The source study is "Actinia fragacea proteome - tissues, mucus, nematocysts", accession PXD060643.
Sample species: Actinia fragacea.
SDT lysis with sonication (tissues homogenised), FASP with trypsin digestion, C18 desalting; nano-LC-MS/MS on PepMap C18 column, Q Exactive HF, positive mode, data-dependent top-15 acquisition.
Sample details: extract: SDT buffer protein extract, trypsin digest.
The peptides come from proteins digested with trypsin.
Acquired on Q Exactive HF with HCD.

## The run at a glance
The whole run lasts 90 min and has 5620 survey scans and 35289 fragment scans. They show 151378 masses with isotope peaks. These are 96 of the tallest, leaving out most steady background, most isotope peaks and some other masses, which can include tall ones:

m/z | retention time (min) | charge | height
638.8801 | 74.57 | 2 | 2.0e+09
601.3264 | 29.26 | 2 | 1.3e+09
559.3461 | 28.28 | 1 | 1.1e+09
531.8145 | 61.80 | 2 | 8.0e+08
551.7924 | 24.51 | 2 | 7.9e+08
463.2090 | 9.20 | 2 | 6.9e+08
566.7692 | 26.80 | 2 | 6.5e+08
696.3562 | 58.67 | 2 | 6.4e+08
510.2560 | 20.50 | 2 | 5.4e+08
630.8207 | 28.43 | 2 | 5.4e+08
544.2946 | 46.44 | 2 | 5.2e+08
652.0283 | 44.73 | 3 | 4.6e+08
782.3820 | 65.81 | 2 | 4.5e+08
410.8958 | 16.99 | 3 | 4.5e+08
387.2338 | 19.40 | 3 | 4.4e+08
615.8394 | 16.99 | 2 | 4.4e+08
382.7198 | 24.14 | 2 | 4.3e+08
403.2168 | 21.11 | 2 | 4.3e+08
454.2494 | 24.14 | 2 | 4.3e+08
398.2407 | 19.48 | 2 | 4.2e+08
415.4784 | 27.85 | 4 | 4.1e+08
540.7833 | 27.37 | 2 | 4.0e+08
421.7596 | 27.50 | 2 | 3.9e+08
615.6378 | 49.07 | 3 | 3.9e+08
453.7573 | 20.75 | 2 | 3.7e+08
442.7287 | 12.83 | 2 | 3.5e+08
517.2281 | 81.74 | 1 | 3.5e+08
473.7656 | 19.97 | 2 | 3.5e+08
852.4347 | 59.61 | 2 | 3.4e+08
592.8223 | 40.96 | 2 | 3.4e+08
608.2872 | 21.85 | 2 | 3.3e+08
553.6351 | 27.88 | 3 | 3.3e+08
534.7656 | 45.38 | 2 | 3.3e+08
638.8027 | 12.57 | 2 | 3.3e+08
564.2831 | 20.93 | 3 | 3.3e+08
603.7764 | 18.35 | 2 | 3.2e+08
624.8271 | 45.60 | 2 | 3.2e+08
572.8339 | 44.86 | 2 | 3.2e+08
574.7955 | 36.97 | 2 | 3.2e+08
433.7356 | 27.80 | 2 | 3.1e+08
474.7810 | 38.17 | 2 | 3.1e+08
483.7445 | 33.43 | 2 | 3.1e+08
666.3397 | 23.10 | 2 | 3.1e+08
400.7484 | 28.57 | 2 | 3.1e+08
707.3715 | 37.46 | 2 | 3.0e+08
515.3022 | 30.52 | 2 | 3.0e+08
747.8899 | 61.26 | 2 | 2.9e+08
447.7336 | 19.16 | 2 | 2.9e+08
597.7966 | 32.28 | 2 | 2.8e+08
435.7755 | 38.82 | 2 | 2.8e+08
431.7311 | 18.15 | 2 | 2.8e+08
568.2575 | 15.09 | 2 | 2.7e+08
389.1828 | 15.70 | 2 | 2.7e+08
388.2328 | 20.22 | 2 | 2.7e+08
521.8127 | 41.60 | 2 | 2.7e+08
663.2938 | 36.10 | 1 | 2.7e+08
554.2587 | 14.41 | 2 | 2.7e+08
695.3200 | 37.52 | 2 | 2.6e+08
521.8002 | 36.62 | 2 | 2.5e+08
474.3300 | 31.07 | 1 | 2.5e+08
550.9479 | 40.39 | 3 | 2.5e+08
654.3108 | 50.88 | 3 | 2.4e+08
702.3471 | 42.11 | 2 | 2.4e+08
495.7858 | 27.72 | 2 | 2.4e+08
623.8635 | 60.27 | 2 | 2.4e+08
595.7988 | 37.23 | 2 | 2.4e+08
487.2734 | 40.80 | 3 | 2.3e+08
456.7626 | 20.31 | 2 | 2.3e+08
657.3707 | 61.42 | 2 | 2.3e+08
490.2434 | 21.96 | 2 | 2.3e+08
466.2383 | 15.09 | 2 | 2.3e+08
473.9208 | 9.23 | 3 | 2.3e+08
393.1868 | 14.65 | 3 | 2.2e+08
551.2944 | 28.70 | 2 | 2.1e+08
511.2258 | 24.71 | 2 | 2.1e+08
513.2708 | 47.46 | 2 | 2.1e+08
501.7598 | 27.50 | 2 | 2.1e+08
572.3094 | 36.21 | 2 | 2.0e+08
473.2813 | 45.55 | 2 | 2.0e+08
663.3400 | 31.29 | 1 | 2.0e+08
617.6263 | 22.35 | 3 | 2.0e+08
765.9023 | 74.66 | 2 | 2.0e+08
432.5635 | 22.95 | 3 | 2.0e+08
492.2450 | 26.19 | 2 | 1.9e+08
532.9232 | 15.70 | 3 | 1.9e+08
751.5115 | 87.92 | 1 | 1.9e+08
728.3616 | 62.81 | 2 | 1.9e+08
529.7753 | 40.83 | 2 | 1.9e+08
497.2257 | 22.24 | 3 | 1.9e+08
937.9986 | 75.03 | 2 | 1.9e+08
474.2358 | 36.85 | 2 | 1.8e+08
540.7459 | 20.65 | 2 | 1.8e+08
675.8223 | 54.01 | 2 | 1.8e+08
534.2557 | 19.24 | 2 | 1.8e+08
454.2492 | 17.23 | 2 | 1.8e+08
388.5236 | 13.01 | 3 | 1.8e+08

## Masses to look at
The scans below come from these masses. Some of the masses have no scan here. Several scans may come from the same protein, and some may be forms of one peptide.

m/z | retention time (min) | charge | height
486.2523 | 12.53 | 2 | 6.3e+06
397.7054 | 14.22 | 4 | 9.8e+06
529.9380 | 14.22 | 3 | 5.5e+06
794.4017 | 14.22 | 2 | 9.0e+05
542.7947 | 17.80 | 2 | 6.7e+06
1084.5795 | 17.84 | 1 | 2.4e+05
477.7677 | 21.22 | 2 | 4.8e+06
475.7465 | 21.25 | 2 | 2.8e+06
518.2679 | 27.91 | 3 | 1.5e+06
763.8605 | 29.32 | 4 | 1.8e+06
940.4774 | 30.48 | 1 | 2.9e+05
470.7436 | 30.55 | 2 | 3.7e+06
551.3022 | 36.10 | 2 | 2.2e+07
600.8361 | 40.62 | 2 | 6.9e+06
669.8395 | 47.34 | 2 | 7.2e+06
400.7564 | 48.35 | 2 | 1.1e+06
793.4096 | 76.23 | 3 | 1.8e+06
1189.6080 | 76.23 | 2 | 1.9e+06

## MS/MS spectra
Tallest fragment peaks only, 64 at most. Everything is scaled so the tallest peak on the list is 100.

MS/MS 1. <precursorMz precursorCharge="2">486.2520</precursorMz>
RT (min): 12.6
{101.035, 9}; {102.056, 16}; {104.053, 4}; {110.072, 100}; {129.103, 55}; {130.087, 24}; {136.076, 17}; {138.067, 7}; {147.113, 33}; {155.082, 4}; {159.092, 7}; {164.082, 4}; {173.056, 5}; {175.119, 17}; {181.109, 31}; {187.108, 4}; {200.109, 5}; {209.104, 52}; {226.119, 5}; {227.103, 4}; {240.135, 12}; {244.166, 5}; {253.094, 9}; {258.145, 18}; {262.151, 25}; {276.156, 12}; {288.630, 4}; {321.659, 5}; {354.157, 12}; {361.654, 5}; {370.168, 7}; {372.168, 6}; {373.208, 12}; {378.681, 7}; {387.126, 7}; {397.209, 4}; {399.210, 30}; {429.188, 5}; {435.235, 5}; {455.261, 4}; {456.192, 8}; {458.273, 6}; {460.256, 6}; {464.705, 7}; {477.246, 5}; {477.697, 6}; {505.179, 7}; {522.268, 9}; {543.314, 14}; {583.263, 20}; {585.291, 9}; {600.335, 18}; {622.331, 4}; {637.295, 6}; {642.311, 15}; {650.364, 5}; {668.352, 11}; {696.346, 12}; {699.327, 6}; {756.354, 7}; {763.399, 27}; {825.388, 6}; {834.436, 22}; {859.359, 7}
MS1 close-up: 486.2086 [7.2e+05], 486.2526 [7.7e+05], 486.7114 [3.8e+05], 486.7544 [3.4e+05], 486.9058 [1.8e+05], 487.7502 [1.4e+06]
What each peak is: 147.113 [y1] | 276.156 [y2] | 543.314 [y5] | 600.335 [y6] | 763.399 [y7] | 834.436 [y8] | 209.104 [b2] | 372.168 [b3] | 429.188 [b4] | 583.263 [b6] | 696.346 [b7] | 825.388 [b8] | 129.103 [y1-H2O] | 130.087 [y1-NH3] | 258.145 [y2-H2O] | 354.157 [b3-H2O] | 181.109 [a2] | 668.352 [a7] | 477.246 [precursor-H2O++] | 155.082 [internal-GP] | 397.209 [internal-PGLE] | 102.056 [E immonium] | 110.072 [H immonium] | 136.076 [Y immonium]
Possible sequences:
1. HAYGPGLEK, near certain

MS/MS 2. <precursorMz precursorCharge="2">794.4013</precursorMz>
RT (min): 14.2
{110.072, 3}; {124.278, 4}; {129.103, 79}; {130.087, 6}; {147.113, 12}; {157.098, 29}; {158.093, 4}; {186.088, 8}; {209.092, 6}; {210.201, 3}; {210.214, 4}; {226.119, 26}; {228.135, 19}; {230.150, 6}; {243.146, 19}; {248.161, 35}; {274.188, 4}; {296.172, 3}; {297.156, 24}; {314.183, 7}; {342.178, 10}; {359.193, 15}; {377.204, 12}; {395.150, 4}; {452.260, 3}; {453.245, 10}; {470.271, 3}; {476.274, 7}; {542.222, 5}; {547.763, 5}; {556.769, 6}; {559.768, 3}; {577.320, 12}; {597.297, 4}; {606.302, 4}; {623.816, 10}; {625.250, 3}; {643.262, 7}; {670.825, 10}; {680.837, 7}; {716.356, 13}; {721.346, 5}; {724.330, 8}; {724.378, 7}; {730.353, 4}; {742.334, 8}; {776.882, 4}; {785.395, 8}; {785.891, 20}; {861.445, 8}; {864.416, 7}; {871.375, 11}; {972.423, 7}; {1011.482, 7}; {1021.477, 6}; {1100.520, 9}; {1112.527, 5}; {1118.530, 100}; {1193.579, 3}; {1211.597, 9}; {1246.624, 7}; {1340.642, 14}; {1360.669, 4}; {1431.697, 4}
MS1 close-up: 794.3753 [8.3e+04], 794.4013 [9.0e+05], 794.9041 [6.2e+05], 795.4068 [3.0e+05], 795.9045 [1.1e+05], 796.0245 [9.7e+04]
What each peak is: 147.113 [y1] | 248.161 [y2] | 377.204 [y3] | 476.274 [y4] | 577.320 [y5] | 861.445 [y7] | 1021.477 [y8] | 1118.530 [y9] | 559.768 [y9++] | 1246.624 [y10] | 623.816 [y10++] | 1360.669 [y11] | 680.837 [y11++] | 1431.697 [y12] | 716.356 [y12++] | 157.098 [b2] | 228.135 [b3] | 342.178 [b4] | 470.271 [b5] | 864.416 [b8] | 1011.482 [b9] | 1112.527 [b10] | 556.769 [b10++] | 1211.597 [b11] | 606.302 [b11++] | 1340.642 [b12] | 670.825 [b12++] | 721.346 [b13++] | 130.087 [y1-NH3] | 230.150 [y2-H2O] | 359.193 [y3-H2O] | 1100.520 [y9-H2O] | 452.260 [b5-H2O] | 453.245 [b5-NH3] | 547.763 [b10-H2O++] | 1193.579 [b11-H2O] | 597.297 [b11-H2O++] | 129.103 [a2] | 314.183 [a4] | 785.395 [precursor-H2O++] | 785.891 [precursor-NH3++] | 158.093 [internal-AN-CO] | 186.088 [internal-AN] | 243.146 [internal-NK] | 395.150 [internal-PC(cam)H] | 542.222 [internal-PC(cam)HF] | 643.262 [internal-PC(cam)HFT] | 742.334 [internal-PC(cam)HFTV] | 110.072 [H immonium]
Possible sequences:
1. GVANKPC(cam)HFTVETK, near certain

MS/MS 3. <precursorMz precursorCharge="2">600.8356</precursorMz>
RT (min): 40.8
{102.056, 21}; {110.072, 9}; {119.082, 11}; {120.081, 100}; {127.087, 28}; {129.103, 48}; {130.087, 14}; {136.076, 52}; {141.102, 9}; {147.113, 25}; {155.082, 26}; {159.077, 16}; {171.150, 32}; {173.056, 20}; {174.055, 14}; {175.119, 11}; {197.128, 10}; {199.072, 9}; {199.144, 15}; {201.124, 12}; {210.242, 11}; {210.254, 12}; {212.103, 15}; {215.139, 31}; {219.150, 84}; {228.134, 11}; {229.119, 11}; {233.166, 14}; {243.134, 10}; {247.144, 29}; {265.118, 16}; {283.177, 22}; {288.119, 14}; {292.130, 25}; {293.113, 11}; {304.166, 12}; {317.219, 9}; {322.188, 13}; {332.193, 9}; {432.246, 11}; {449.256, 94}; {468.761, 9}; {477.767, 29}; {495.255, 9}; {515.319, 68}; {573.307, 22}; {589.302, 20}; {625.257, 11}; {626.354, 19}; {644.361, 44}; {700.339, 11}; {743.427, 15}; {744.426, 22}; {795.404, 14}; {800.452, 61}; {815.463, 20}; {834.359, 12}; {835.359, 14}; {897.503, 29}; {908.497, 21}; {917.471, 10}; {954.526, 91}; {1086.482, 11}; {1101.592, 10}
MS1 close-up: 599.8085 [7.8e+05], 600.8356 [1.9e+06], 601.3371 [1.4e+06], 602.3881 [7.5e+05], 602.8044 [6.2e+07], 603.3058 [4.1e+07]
What each peak is: 147.113 [y1] | 317.219 [y3] | 515.319 [y5] | 644.361 [y6] | 743.427 [y7] | 800.452 [y8] | 897.503 [y9] | 449.256 [y9++] | 954.526 [y10] | 477.767 [y10++] | 1101.592 [y11] | 247.144 [b2] | 304.166 [b3] | 129.103 [y1-H2O] | 130.087 [y1-NH3] | 626.354 [y6-H2O] | 468.761 [y10-H2O++] | 219.150 [a2] | 127.087 [internal-GP-CO] | 155.082 [internal-GP] | 159.077 [internal-TG] | 201.124 [internal-VE-CO] | 212.103 [internal-GPG] | 229.119 [internal-VE] | 102.056 [E immonium] | 120.081 [F immonium]
Possible sequences:
1. VFGPGVEPTGLK, near certain

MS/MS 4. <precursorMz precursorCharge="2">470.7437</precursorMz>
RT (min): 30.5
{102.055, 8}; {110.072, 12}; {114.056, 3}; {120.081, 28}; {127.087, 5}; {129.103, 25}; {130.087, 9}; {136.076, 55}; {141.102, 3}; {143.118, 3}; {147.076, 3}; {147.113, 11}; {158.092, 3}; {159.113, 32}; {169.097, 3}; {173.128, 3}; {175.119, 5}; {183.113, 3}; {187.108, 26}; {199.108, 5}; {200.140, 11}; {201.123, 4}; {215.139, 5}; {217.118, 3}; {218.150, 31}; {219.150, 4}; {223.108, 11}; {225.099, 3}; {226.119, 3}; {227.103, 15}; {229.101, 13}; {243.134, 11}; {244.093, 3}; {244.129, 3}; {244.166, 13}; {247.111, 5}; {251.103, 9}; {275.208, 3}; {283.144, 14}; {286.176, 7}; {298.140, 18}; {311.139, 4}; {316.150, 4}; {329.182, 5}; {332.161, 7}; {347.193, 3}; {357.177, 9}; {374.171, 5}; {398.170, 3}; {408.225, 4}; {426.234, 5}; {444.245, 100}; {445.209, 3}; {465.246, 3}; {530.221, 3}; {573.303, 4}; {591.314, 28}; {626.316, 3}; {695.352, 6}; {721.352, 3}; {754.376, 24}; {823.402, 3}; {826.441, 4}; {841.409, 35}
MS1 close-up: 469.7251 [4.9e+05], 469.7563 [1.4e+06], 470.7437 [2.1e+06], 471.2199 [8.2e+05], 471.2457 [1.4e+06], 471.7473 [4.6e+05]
What each peak is: 147.113 [y1] | 218.150 [y2] | 347.193 [y3] | 444.245 [y4] | 591.314 [y5] | 754.376 [y6] | 841.409 [y7] | 187.108 [b2] | 129.103 [y1-H2O] | 130.087 [y1-NH3] | 200.140 [y2-H2O] | 201.123 [y2-NH3] | 329.182 [y3-H2O] | 426.234 [y4-H2O] | 573.303 [y5-H2O] | 823.402 [y7-H2O] | 169.097 [b2-H2O] | 332.161 [b3-H2O] | 159.113 [a2] | 199.108 [internal-PE-CO] | 223.108 [internal-SY-CO] | 227.103 [internal-PE] | 251.103 [internal-SY] | 283.144 [internal-YF-CO] | 298.140 [internal-PEA] | 311.139 [internal-YF] | 374.171 [internal-FPE] | 398.170 [internal-SYF] | 445.209 [internal-FPEA] | 102.055 [E immonium] | 120.081 [F immonium] | 136.076 [Y immonium]
Possible sequences:
1. VSYFPEAK, near certain

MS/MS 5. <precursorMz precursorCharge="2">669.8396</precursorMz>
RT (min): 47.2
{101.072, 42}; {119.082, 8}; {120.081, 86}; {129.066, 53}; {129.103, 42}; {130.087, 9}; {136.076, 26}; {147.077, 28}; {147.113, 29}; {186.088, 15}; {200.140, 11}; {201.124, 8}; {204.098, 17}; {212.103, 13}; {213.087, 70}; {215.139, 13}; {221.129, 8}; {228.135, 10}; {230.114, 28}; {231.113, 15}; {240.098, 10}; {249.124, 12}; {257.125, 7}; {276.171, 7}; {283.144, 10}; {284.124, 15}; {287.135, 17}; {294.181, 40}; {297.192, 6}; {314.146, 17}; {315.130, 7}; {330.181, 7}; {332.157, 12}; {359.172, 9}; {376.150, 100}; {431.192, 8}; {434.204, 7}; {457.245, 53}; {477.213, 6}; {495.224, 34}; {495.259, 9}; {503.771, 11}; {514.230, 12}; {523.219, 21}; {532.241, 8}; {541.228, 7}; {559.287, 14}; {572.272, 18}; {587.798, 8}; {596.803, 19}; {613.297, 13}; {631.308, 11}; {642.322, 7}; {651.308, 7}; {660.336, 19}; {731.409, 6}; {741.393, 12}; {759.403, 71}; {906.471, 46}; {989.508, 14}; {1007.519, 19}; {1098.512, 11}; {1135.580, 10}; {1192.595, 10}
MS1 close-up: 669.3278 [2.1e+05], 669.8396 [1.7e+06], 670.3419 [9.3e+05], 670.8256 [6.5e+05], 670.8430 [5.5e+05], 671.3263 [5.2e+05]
What each peak is: 147.077 [y2] | 204.098 [y3] | 332.157 [y4] | 297.192 [b3] | 559.287 [b5] | 660.336 [b6] | 759.403 [b7] | 906.471 [b8] | 1007.519 [b9] | 1135.580 [b10] | 1192.595 [b11] | 596.803 [b11++] | 129.066 [y2-H2O] | 186.088 [y3-H2O] | 314.146 [y4-H2O] | 315.130 [y4-NH3] | 642.322 [b6-H2O] | 741.393 [b7-H2O] | 989.508 [b9-H2O] | 495.259 [b9-H2O++] | 587.798 [b11-H2O++] | 731.409 [a7] | 257.125 [internal-QGA] | 284.124 [internal-PAD] | 287.135 [internal-TQG] | 431.192 [internal-PADF] | 434.204 [internal-FTQG] | 532.241 [internal-PADFT] | 631.308 [internal-PADFTV] | 101.072 [Q immonium] | 120.081 [F immonium]
Possible sequences:
1. KPADFTVFTQGAG, near certain

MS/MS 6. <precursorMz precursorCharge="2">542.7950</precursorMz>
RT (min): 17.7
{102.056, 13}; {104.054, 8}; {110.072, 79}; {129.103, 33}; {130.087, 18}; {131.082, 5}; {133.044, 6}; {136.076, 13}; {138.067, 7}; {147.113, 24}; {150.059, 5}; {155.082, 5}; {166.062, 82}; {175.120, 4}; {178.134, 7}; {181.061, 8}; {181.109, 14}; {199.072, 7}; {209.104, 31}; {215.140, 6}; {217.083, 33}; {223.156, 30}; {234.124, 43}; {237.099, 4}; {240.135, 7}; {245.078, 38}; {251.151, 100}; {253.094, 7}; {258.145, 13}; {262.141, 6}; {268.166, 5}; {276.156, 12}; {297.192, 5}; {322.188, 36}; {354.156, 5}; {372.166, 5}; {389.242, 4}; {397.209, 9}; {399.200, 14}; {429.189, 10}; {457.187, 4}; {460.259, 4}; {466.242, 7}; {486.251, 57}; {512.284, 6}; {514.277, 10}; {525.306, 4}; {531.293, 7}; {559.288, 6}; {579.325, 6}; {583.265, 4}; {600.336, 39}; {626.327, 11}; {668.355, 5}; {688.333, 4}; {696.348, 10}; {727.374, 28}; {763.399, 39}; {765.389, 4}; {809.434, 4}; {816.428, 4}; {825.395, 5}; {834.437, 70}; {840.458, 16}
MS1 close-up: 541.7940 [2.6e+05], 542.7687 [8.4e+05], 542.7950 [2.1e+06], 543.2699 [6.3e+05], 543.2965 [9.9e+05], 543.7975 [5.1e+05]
Compared with scan 1, the neutral mass is about 113.09 Da heavier. Recurring here: that scan's y1, y2, y6, y7 and y8. Shifted by that mass: scan 1's b2 to 322.188 (b3 here), b6 to 696.348 (b7 here), b7 to 809.434 (b8 here).
What each peak is: 147.113 [y1] | 276.156 [y2] | 389.242 [y3] | 600.336 [y6] | 763.399 [y7] | 834.437 [y8] | 486.251 [y9++] | 251.151 [b2] | 322.188 [b3] | 696.348 [b7] | 809.434 [b8] | 129.103 [y1-H2O] | 130.087 [y1-NH3] | 258.145 [y2-H2O] | 525.306 [y5-H2O] | 816.428 [y8-H2O] | 223.156 [a2] | 668.355 [a7] | 155.082 [internal-GP] | 181.109 [internal-HA-CO] | 209.104 [internal-HA] | 268.166 [internal-PGL] | 372.166 [internal-HAY] | 397.209 [internal-PGLE] | 429.189 [internal-HAYG] | 102.056 [E immonium] | 110.072 [H immonium] | 136.076 [Y immonium]
Possible sequences:
1. IHAYGPGLEK, near certain

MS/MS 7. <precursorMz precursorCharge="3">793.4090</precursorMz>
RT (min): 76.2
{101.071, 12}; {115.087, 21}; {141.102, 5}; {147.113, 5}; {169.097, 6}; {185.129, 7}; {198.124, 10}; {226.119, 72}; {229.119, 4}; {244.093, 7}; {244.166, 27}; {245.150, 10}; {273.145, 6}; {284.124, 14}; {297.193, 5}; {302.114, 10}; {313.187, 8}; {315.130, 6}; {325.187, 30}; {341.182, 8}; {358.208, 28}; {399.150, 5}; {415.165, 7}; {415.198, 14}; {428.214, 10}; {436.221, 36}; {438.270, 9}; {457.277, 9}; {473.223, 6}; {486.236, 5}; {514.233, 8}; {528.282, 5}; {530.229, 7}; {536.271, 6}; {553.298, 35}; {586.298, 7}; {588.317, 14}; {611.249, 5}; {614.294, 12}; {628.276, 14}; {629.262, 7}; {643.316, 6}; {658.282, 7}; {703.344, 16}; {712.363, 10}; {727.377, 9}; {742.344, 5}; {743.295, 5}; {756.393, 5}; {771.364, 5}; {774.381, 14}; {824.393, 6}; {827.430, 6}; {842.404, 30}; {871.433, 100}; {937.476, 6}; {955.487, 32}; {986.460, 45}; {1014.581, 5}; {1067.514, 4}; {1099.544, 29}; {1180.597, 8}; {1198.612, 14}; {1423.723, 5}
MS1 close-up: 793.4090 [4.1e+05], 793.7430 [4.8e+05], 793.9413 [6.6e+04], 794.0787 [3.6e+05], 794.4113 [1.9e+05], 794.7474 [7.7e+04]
What each peak is: 147.113 [y1] | 244.166 [y2] | 358.208 [y3] | 457.277 [y4] | 588.317 [y5] | 703.344 [y6] | 774.381 [y7] | 871.433 [y8] | 436.221 [y8++] | 986.460 [y9] | 1099.544 [y10] | 1198.612 [y11] | 1423.723 [y13] | 712.363 [y13++] | 185.129 [b2] | 313.187 [b3] | 428.214 [b4] | 614.294 [b5] | 727.377 [b6] | 842.404 [b7] | 955.487 [b8] | 1180.597 [b10] | 341.182 [y3-NH3] | 824.393 [b7-H2O] | 937.476 [b8-H2O] | 586.298 [a5] | 141.102 [internal-PA-CO] | 169.097 [internal-PA] | 198.124 [internal-PQ-CO] | 226.119 [internal-PQ] | 229.119 [internal-LD] | 244.093 [internal-QD] | 284.124 [internal-DPA] | 302.114 [internal-DW] | 315.130 [internal-AQD] | 325.187 [internal-PQV] | 399.150 [internal-DPAD] | 415.165 [internal-PADM] | 415.198 [internal-DWL] | 438.270 [internal-IPQV] | 514.233 [internal-PADMV] | 528.282 [internal-WLDI] | 553.298 [internal-PQVLD] | 628.276 [internal-PADMVN] | 101.071 [Q immonium]
Possible sequences:
1. LAQDWLDIPQVLDPADMVNPK, near certain

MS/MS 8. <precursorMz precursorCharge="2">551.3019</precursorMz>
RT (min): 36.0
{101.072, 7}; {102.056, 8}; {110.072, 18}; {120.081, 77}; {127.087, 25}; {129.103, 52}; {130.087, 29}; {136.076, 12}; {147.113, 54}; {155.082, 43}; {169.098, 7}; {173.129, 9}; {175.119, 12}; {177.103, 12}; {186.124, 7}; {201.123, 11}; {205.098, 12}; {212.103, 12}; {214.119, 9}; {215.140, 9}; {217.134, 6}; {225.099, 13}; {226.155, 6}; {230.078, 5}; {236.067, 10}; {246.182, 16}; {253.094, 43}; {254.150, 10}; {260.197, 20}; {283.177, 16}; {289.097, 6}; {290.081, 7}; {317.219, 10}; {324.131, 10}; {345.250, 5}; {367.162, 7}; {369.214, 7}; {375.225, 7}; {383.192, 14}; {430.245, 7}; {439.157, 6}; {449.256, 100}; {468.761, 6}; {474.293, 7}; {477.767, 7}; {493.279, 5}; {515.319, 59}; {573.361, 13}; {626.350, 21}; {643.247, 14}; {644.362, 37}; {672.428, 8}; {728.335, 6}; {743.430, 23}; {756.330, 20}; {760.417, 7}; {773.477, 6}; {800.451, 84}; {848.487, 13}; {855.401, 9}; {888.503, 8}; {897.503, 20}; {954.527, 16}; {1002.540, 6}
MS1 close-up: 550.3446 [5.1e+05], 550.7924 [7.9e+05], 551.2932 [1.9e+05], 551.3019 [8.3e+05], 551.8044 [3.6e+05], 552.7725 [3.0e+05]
Compared with scan 3, this peptide measures about 99.07 Da lighter. Recurring here: scan 3's y5, y6, y7, y8, y9, y9++, y10 and y10++. Moved by the same mass: that scan's b3 to 205.098 (b2 here).
What each peak is: 147.113 [y1] | 260.197 [y2] | 317.219 [y3] | 515.319 [y5] | 644.362 [y6] | 743.430 [y7] | 800.451 [y8] | 897.503 [y9] | 449.256 [y9++] | 954.527 [y10] | 477.767 [y10++] | 205.098 [b2] | 129.103 [y1-H2O] | 130.087 [y1-NH3] | 626.350 [y6-H2O] | 468.761 [y10-H2O++] | 177.103 [a2] | 127.087 [internal-GP-CO] | 155.082 [internal-GP] | 212.103 [internal-GPG] | 254.150 [internal-PGV] | 369.214 [internal-PTGL] | 383.192 [internal-PGVE] | 102.056 [E immonium] | 120.081 [F immonium]
Possible sequences:
1. FGPGVEPTGLK, near certain

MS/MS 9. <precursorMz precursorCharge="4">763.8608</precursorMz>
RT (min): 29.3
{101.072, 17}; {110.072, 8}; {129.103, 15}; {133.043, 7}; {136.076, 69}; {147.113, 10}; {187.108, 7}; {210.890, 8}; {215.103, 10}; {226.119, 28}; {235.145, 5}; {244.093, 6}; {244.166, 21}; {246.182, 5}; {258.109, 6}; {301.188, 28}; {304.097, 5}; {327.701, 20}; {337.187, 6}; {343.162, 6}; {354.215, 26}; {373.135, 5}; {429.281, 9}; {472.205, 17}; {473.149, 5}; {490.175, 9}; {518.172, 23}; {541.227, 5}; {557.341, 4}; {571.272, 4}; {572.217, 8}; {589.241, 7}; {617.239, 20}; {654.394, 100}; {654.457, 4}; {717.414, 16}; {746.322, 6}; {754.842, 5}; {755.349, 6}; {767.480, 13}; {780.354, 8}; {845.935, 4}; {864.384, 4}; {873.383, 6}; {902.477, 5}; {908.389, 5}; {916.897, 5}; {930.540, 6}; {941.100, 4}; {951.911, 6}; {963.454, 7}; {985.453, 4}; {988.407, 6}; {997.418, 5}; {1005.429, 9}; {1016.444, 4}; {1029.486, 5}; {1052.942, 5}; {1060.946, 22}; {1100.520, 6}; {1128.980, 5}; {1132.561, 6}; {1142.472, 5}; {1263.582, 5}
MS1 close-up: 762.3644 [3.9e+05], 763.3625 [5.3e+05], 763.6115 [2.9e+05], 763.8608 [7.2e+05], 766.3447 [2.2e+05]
What each peak is: 147.113 [y1] | 301.188 [y3] | 429.281 [y4] | 557.341 [y5] | 654.394 [y6] | 327.701 [y6++] | 767.480 [y7] | 930.540 [y8] | 215.103 [b2] | 343.162 [b3] | 472.205 [b4] | 571.272 [b5] | 873.383 [b15++] | 916.897 [b16++] | 1060.946 [b18++] | 1142.472 [b19++] | 129.103 [y1-H2O] | 864.384 [b15-H2O++] | 908.389 [b16-NH3++] | 988.407 [b17-NH3++] | 187.108 [a2] | 226.119 [internal-PQ] | 244.093 [internal-DQ] | 258.109 [internal-QE] | 354.215 [internal-PQK] | 373.135 [internal-DQE] | 101.072 [Q immonium] | 110.072 [H immonium] | 133.043 [C(cam) immonium] | 136.076 [Y immonium]
Possible sequences:
1. VDQEVSVKDNDDHTYSC(cam)QYLPQKPGK picked at isotope +2, near certain

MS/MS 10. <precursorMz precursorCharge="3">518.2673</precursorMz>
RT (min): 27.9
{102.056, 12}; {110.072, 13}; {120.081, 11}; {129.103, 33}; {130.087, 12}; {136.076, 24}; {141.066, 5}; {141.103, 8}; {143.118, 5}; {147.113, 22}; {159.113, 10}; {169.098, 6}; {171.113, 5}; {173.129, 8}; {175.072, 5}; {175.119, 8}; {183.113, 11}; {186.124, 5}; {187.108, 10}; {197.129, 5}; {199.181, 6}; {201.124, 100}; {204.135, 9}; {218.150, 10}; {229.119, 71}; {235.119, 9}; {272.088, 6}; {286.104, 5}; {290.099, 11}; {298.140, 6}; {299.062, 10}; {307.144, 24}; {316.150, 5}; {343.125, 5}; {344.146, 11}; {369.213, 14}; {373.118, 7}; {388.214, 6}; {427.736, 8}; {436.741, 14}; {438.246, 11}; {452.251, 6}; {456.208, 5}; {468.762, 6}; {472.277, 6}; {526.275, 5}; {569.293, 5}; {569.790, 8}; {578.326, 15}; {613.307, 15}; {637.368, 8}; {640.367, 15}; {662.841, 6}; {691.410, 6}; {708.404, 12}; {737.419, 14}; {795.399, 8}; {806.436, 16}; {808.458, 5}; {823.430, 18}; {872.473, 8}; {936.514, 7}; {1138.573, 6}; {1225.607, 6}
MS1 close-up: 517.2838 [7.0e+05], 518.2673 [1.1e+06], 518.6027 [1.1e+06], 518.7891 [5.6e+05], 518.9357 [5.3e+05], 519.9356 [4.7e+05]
What each peak is: 147.113 [y1] | 218.150 [y2] | 452.251 [y4] | 637.368 [y6] | 708.404 [y7] | 823.430 [y8] | 936.514 [y9] | 468.762 [y9++] | 526.275 [y10++] | 1138.573 [y11] | 569.790 [y11++] | 1225.607 [y12] | 613.307 [y12++] | 662.841 [y13++] | 229.119 [b2] | 129.103 [y1-H2O] | 130.087 [y1-NH3] | 201.124 [a2] | 159.113 [internal-VS-CO] | 169.098 [internal-VS-H2O] | 175.072 [internal-SS] | 186.124 [internal-GK] | 187.108 [internal-VS] | 272.088 [internal-SSD-H2O] | 290.099 [internal-SSD] | 298.140 [internal-EVS-H2O] | 316.150 [internal-EVS] | 344.146 [internal-DLD] | 102.056 [E immonium] | 136.076 [Y immonium]
Possible sequences:
1. VEVSSDLDAGKAYAK, near certain

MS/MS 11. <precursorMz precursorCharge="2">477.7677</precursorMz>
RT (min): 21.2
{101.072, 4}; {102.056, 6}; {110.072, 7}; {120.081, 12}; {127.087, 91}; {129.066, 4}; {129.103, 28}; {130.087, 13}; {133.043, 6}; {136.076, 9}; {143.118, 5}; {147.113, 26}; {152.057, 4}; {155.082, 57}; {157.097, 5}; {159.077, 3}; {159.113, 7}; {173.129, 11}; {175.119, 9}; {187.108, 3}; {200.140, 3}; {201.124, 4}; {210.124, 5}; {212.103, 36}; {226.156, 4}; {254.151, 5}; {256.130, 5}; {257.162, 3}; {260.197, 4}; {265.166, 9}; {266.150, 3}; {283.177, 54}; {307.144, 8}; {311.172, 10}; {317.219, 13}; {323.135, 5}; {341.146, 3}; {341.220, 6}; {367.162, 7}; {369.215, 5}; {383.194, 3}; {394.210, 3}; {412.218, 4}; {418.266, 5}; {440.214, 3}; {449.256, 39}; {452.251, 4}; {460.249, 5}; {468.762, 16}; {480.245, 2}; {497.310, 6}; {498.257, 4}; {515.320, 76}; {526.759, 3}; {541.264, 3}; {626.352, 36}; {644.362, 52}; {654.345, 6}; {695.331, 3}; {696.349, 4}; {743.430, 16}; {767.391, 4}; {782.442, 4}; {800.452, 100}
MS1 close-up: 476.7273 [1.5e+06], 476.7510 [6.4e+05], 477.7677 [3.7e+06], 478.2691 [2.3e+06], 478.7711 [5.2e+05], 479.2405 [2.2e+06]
Relative to scan 8, the neutral mass is about 147.07 Da lighter. The peaks in common include that scan's y1, y2, y3, y5, y6, y7, y8 and y9++.
What each peak is: 147.113 [y1] | 260.197 [y2] | 317.219 [y3] | 418.266 [y4] | 515.320 [y5] | 644.362 [y6] | 743.430 [y7] | 800.452 [y8] | 449.256 [y9++] | 155.082 [b2] | 212.103 [b3] | 311.172 [b4] | 440.214 [b5] | 695.331 [b8] | 129.103 [y1-H2O] | 130.087 [y1-NH3] | 497.310 [y5-H2O] | 626.352 [y6-H2O] | 782.442 [y8-H2O] | 127.087 [a2] | 283.177 [a4] | 412.218 [a5] | 468.762 [precursor-H2O++] | 157.097 [internal-GV] | 159.077 [internal-TG] | 254.151 [internal-PGV] | 256.130 [internal-PTG] | 369.215 [internal-PTGL] | 383.194 [internal-PGVE] | 480.245 [internal-PGVEP] | 102.056 [E immonium]
Possible sequences:
1. GPGVEPTGLK, near certain

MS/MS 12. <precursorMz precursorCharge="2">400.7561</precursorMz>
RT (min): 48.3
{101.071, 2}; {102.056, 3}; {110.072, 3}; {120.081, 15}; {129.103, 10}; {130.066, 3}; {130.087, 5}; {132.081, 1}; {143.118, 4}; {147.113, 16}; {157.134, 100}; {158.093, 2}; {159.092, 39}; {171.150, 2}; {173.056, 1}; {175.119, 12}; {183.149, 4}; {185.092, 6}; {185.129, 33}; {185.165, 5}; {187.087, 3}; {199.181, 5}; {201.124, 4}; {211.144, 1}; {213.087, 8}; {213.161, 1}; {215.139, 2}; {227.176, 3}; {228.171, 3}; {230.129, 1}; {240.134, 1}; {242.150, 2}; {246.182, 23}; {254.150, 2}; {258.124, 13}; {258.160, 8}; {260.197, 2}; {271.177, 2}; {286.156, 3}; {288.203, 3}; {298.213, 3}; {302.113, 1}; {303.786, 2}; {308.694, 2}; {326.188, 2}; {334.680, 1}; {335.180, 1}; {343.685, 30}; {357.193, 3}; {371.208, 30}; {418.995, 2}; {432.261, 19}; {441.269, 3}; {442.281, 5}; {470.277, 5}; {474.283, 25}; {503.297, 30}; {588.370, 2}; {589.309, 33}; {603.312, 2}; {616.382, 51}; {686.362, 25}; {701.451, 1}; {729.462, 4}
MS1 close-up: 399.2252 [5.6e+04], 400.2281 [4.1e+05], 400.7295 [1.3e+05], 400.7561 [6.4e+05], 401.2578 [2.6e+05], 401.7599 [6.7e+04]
What each peak is: 147.113 [y1] | 246.182 [y2] | 432.261 [y3] | 503.297 [y4] | 616.382 [y5] | 308.694 [y5++] | 729.462 [y6] | 185.129 [b2] | 298.213 [b3] | 129.103 [y1-H2O] | 130.087 [y1-NH3] | 228.171 [y2-H2O] | 157.134 [a2] | 199.181 [internal-LL-CO] | 227.176 [internal-LL] | 230.129 [internal-AW-CO] | 258.124 [internal-AW] | 258.160 [internal-WV-CO] | 286.156 [internal-WV] | 357.193 [internal-AWV] | 371.208 [internal-LAW] | 470.277 [internal-LAWV] | 159.092 [W immonium]
Possible sequences:
1. ALLAWVK, near certain

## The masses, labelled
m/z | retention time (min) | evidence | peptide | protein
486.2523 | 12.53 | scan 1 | HAYGPGLEK | Filamin-A-like (A0A6P8IWE9)
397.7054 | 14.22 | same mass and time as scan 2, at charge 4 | GVANKPC(cam)HFTVETK | Filamin-A-like (A0A6P8IWE9)
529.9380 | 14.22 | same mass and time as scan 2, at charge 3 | GVANKPC(cam)HFTVETK | Filamin-A-like (A0A6P8IWE9)
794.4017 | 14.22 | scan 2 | GVANKPC(cam)HFTVETK | Filamin-A-like (A0A6P8IWE9)
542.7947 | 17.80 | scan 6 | IHAYGPGLEK | Filamin-A-like (A0A6P8IWE9)
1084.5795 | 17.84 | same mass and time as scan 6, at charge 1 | IHAYGPGLEK | Filamin-A-like (A0A6P8IWE9)
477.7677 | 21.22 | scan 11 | GPGVEPTGLK | Filamin-A-like (A0A6P8IWE9)
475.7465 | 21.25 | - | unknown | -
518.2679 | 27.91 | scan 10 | VEVSSDLDAGKAYAK | Filamin-A-like (A0A6P8IWE9)
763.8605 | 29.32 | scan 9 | VDQEVSVKDNDDHTYSC(cam)QYLPQKPGK picked at isotope +2 | Filamin-A-like (A0A6P8IWE9)
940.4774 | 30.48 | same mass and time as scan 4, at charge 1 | VSYFPEAK | Filamin-A-like (A0A6P8IWE9)
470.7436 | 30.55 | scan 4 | VSYFPEAK | Filamin-A-like (A0A6P8IWE9)
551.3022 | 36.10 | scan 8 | FGPGVEPTGLK | Filamin-A-like (A0A6P8IWE9)
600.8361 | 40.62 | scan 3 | VFGPGVEPTGLK | Filamin-A-like (A0A6P8IWE9)
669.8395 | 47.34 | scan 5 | KPADFTVFTQGAG | Filamin-A-like (A0A6P8IWE9)
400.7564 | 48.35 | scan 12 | ALLAWVK | Filamin-A-like (A0A6P8IWE9)
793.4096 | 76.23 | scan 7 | LAQDWLDIPQVLDPADMVNPK | Filamin-A-like (A0A6P8IWE9)
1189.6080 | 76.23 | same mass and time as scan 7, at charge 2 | LAQDWLDIPQVLDPADMVNPK | Filamin-A-like (A0A6P8IWE9)

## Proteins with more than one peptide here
- Scans 1, 2, 3, 4, 5, 6, 7, 8, 9, 10, 11 and 12: 12 peptides of Filamin-A-like (LOC116305872, A0A6P8IWE9, Actinia tenebrosa). These scans cover residues 154-160, 215-235, 245-252, 285-297, 311-336, 355-369, 469-480 and 563-586 of its 2923 residues.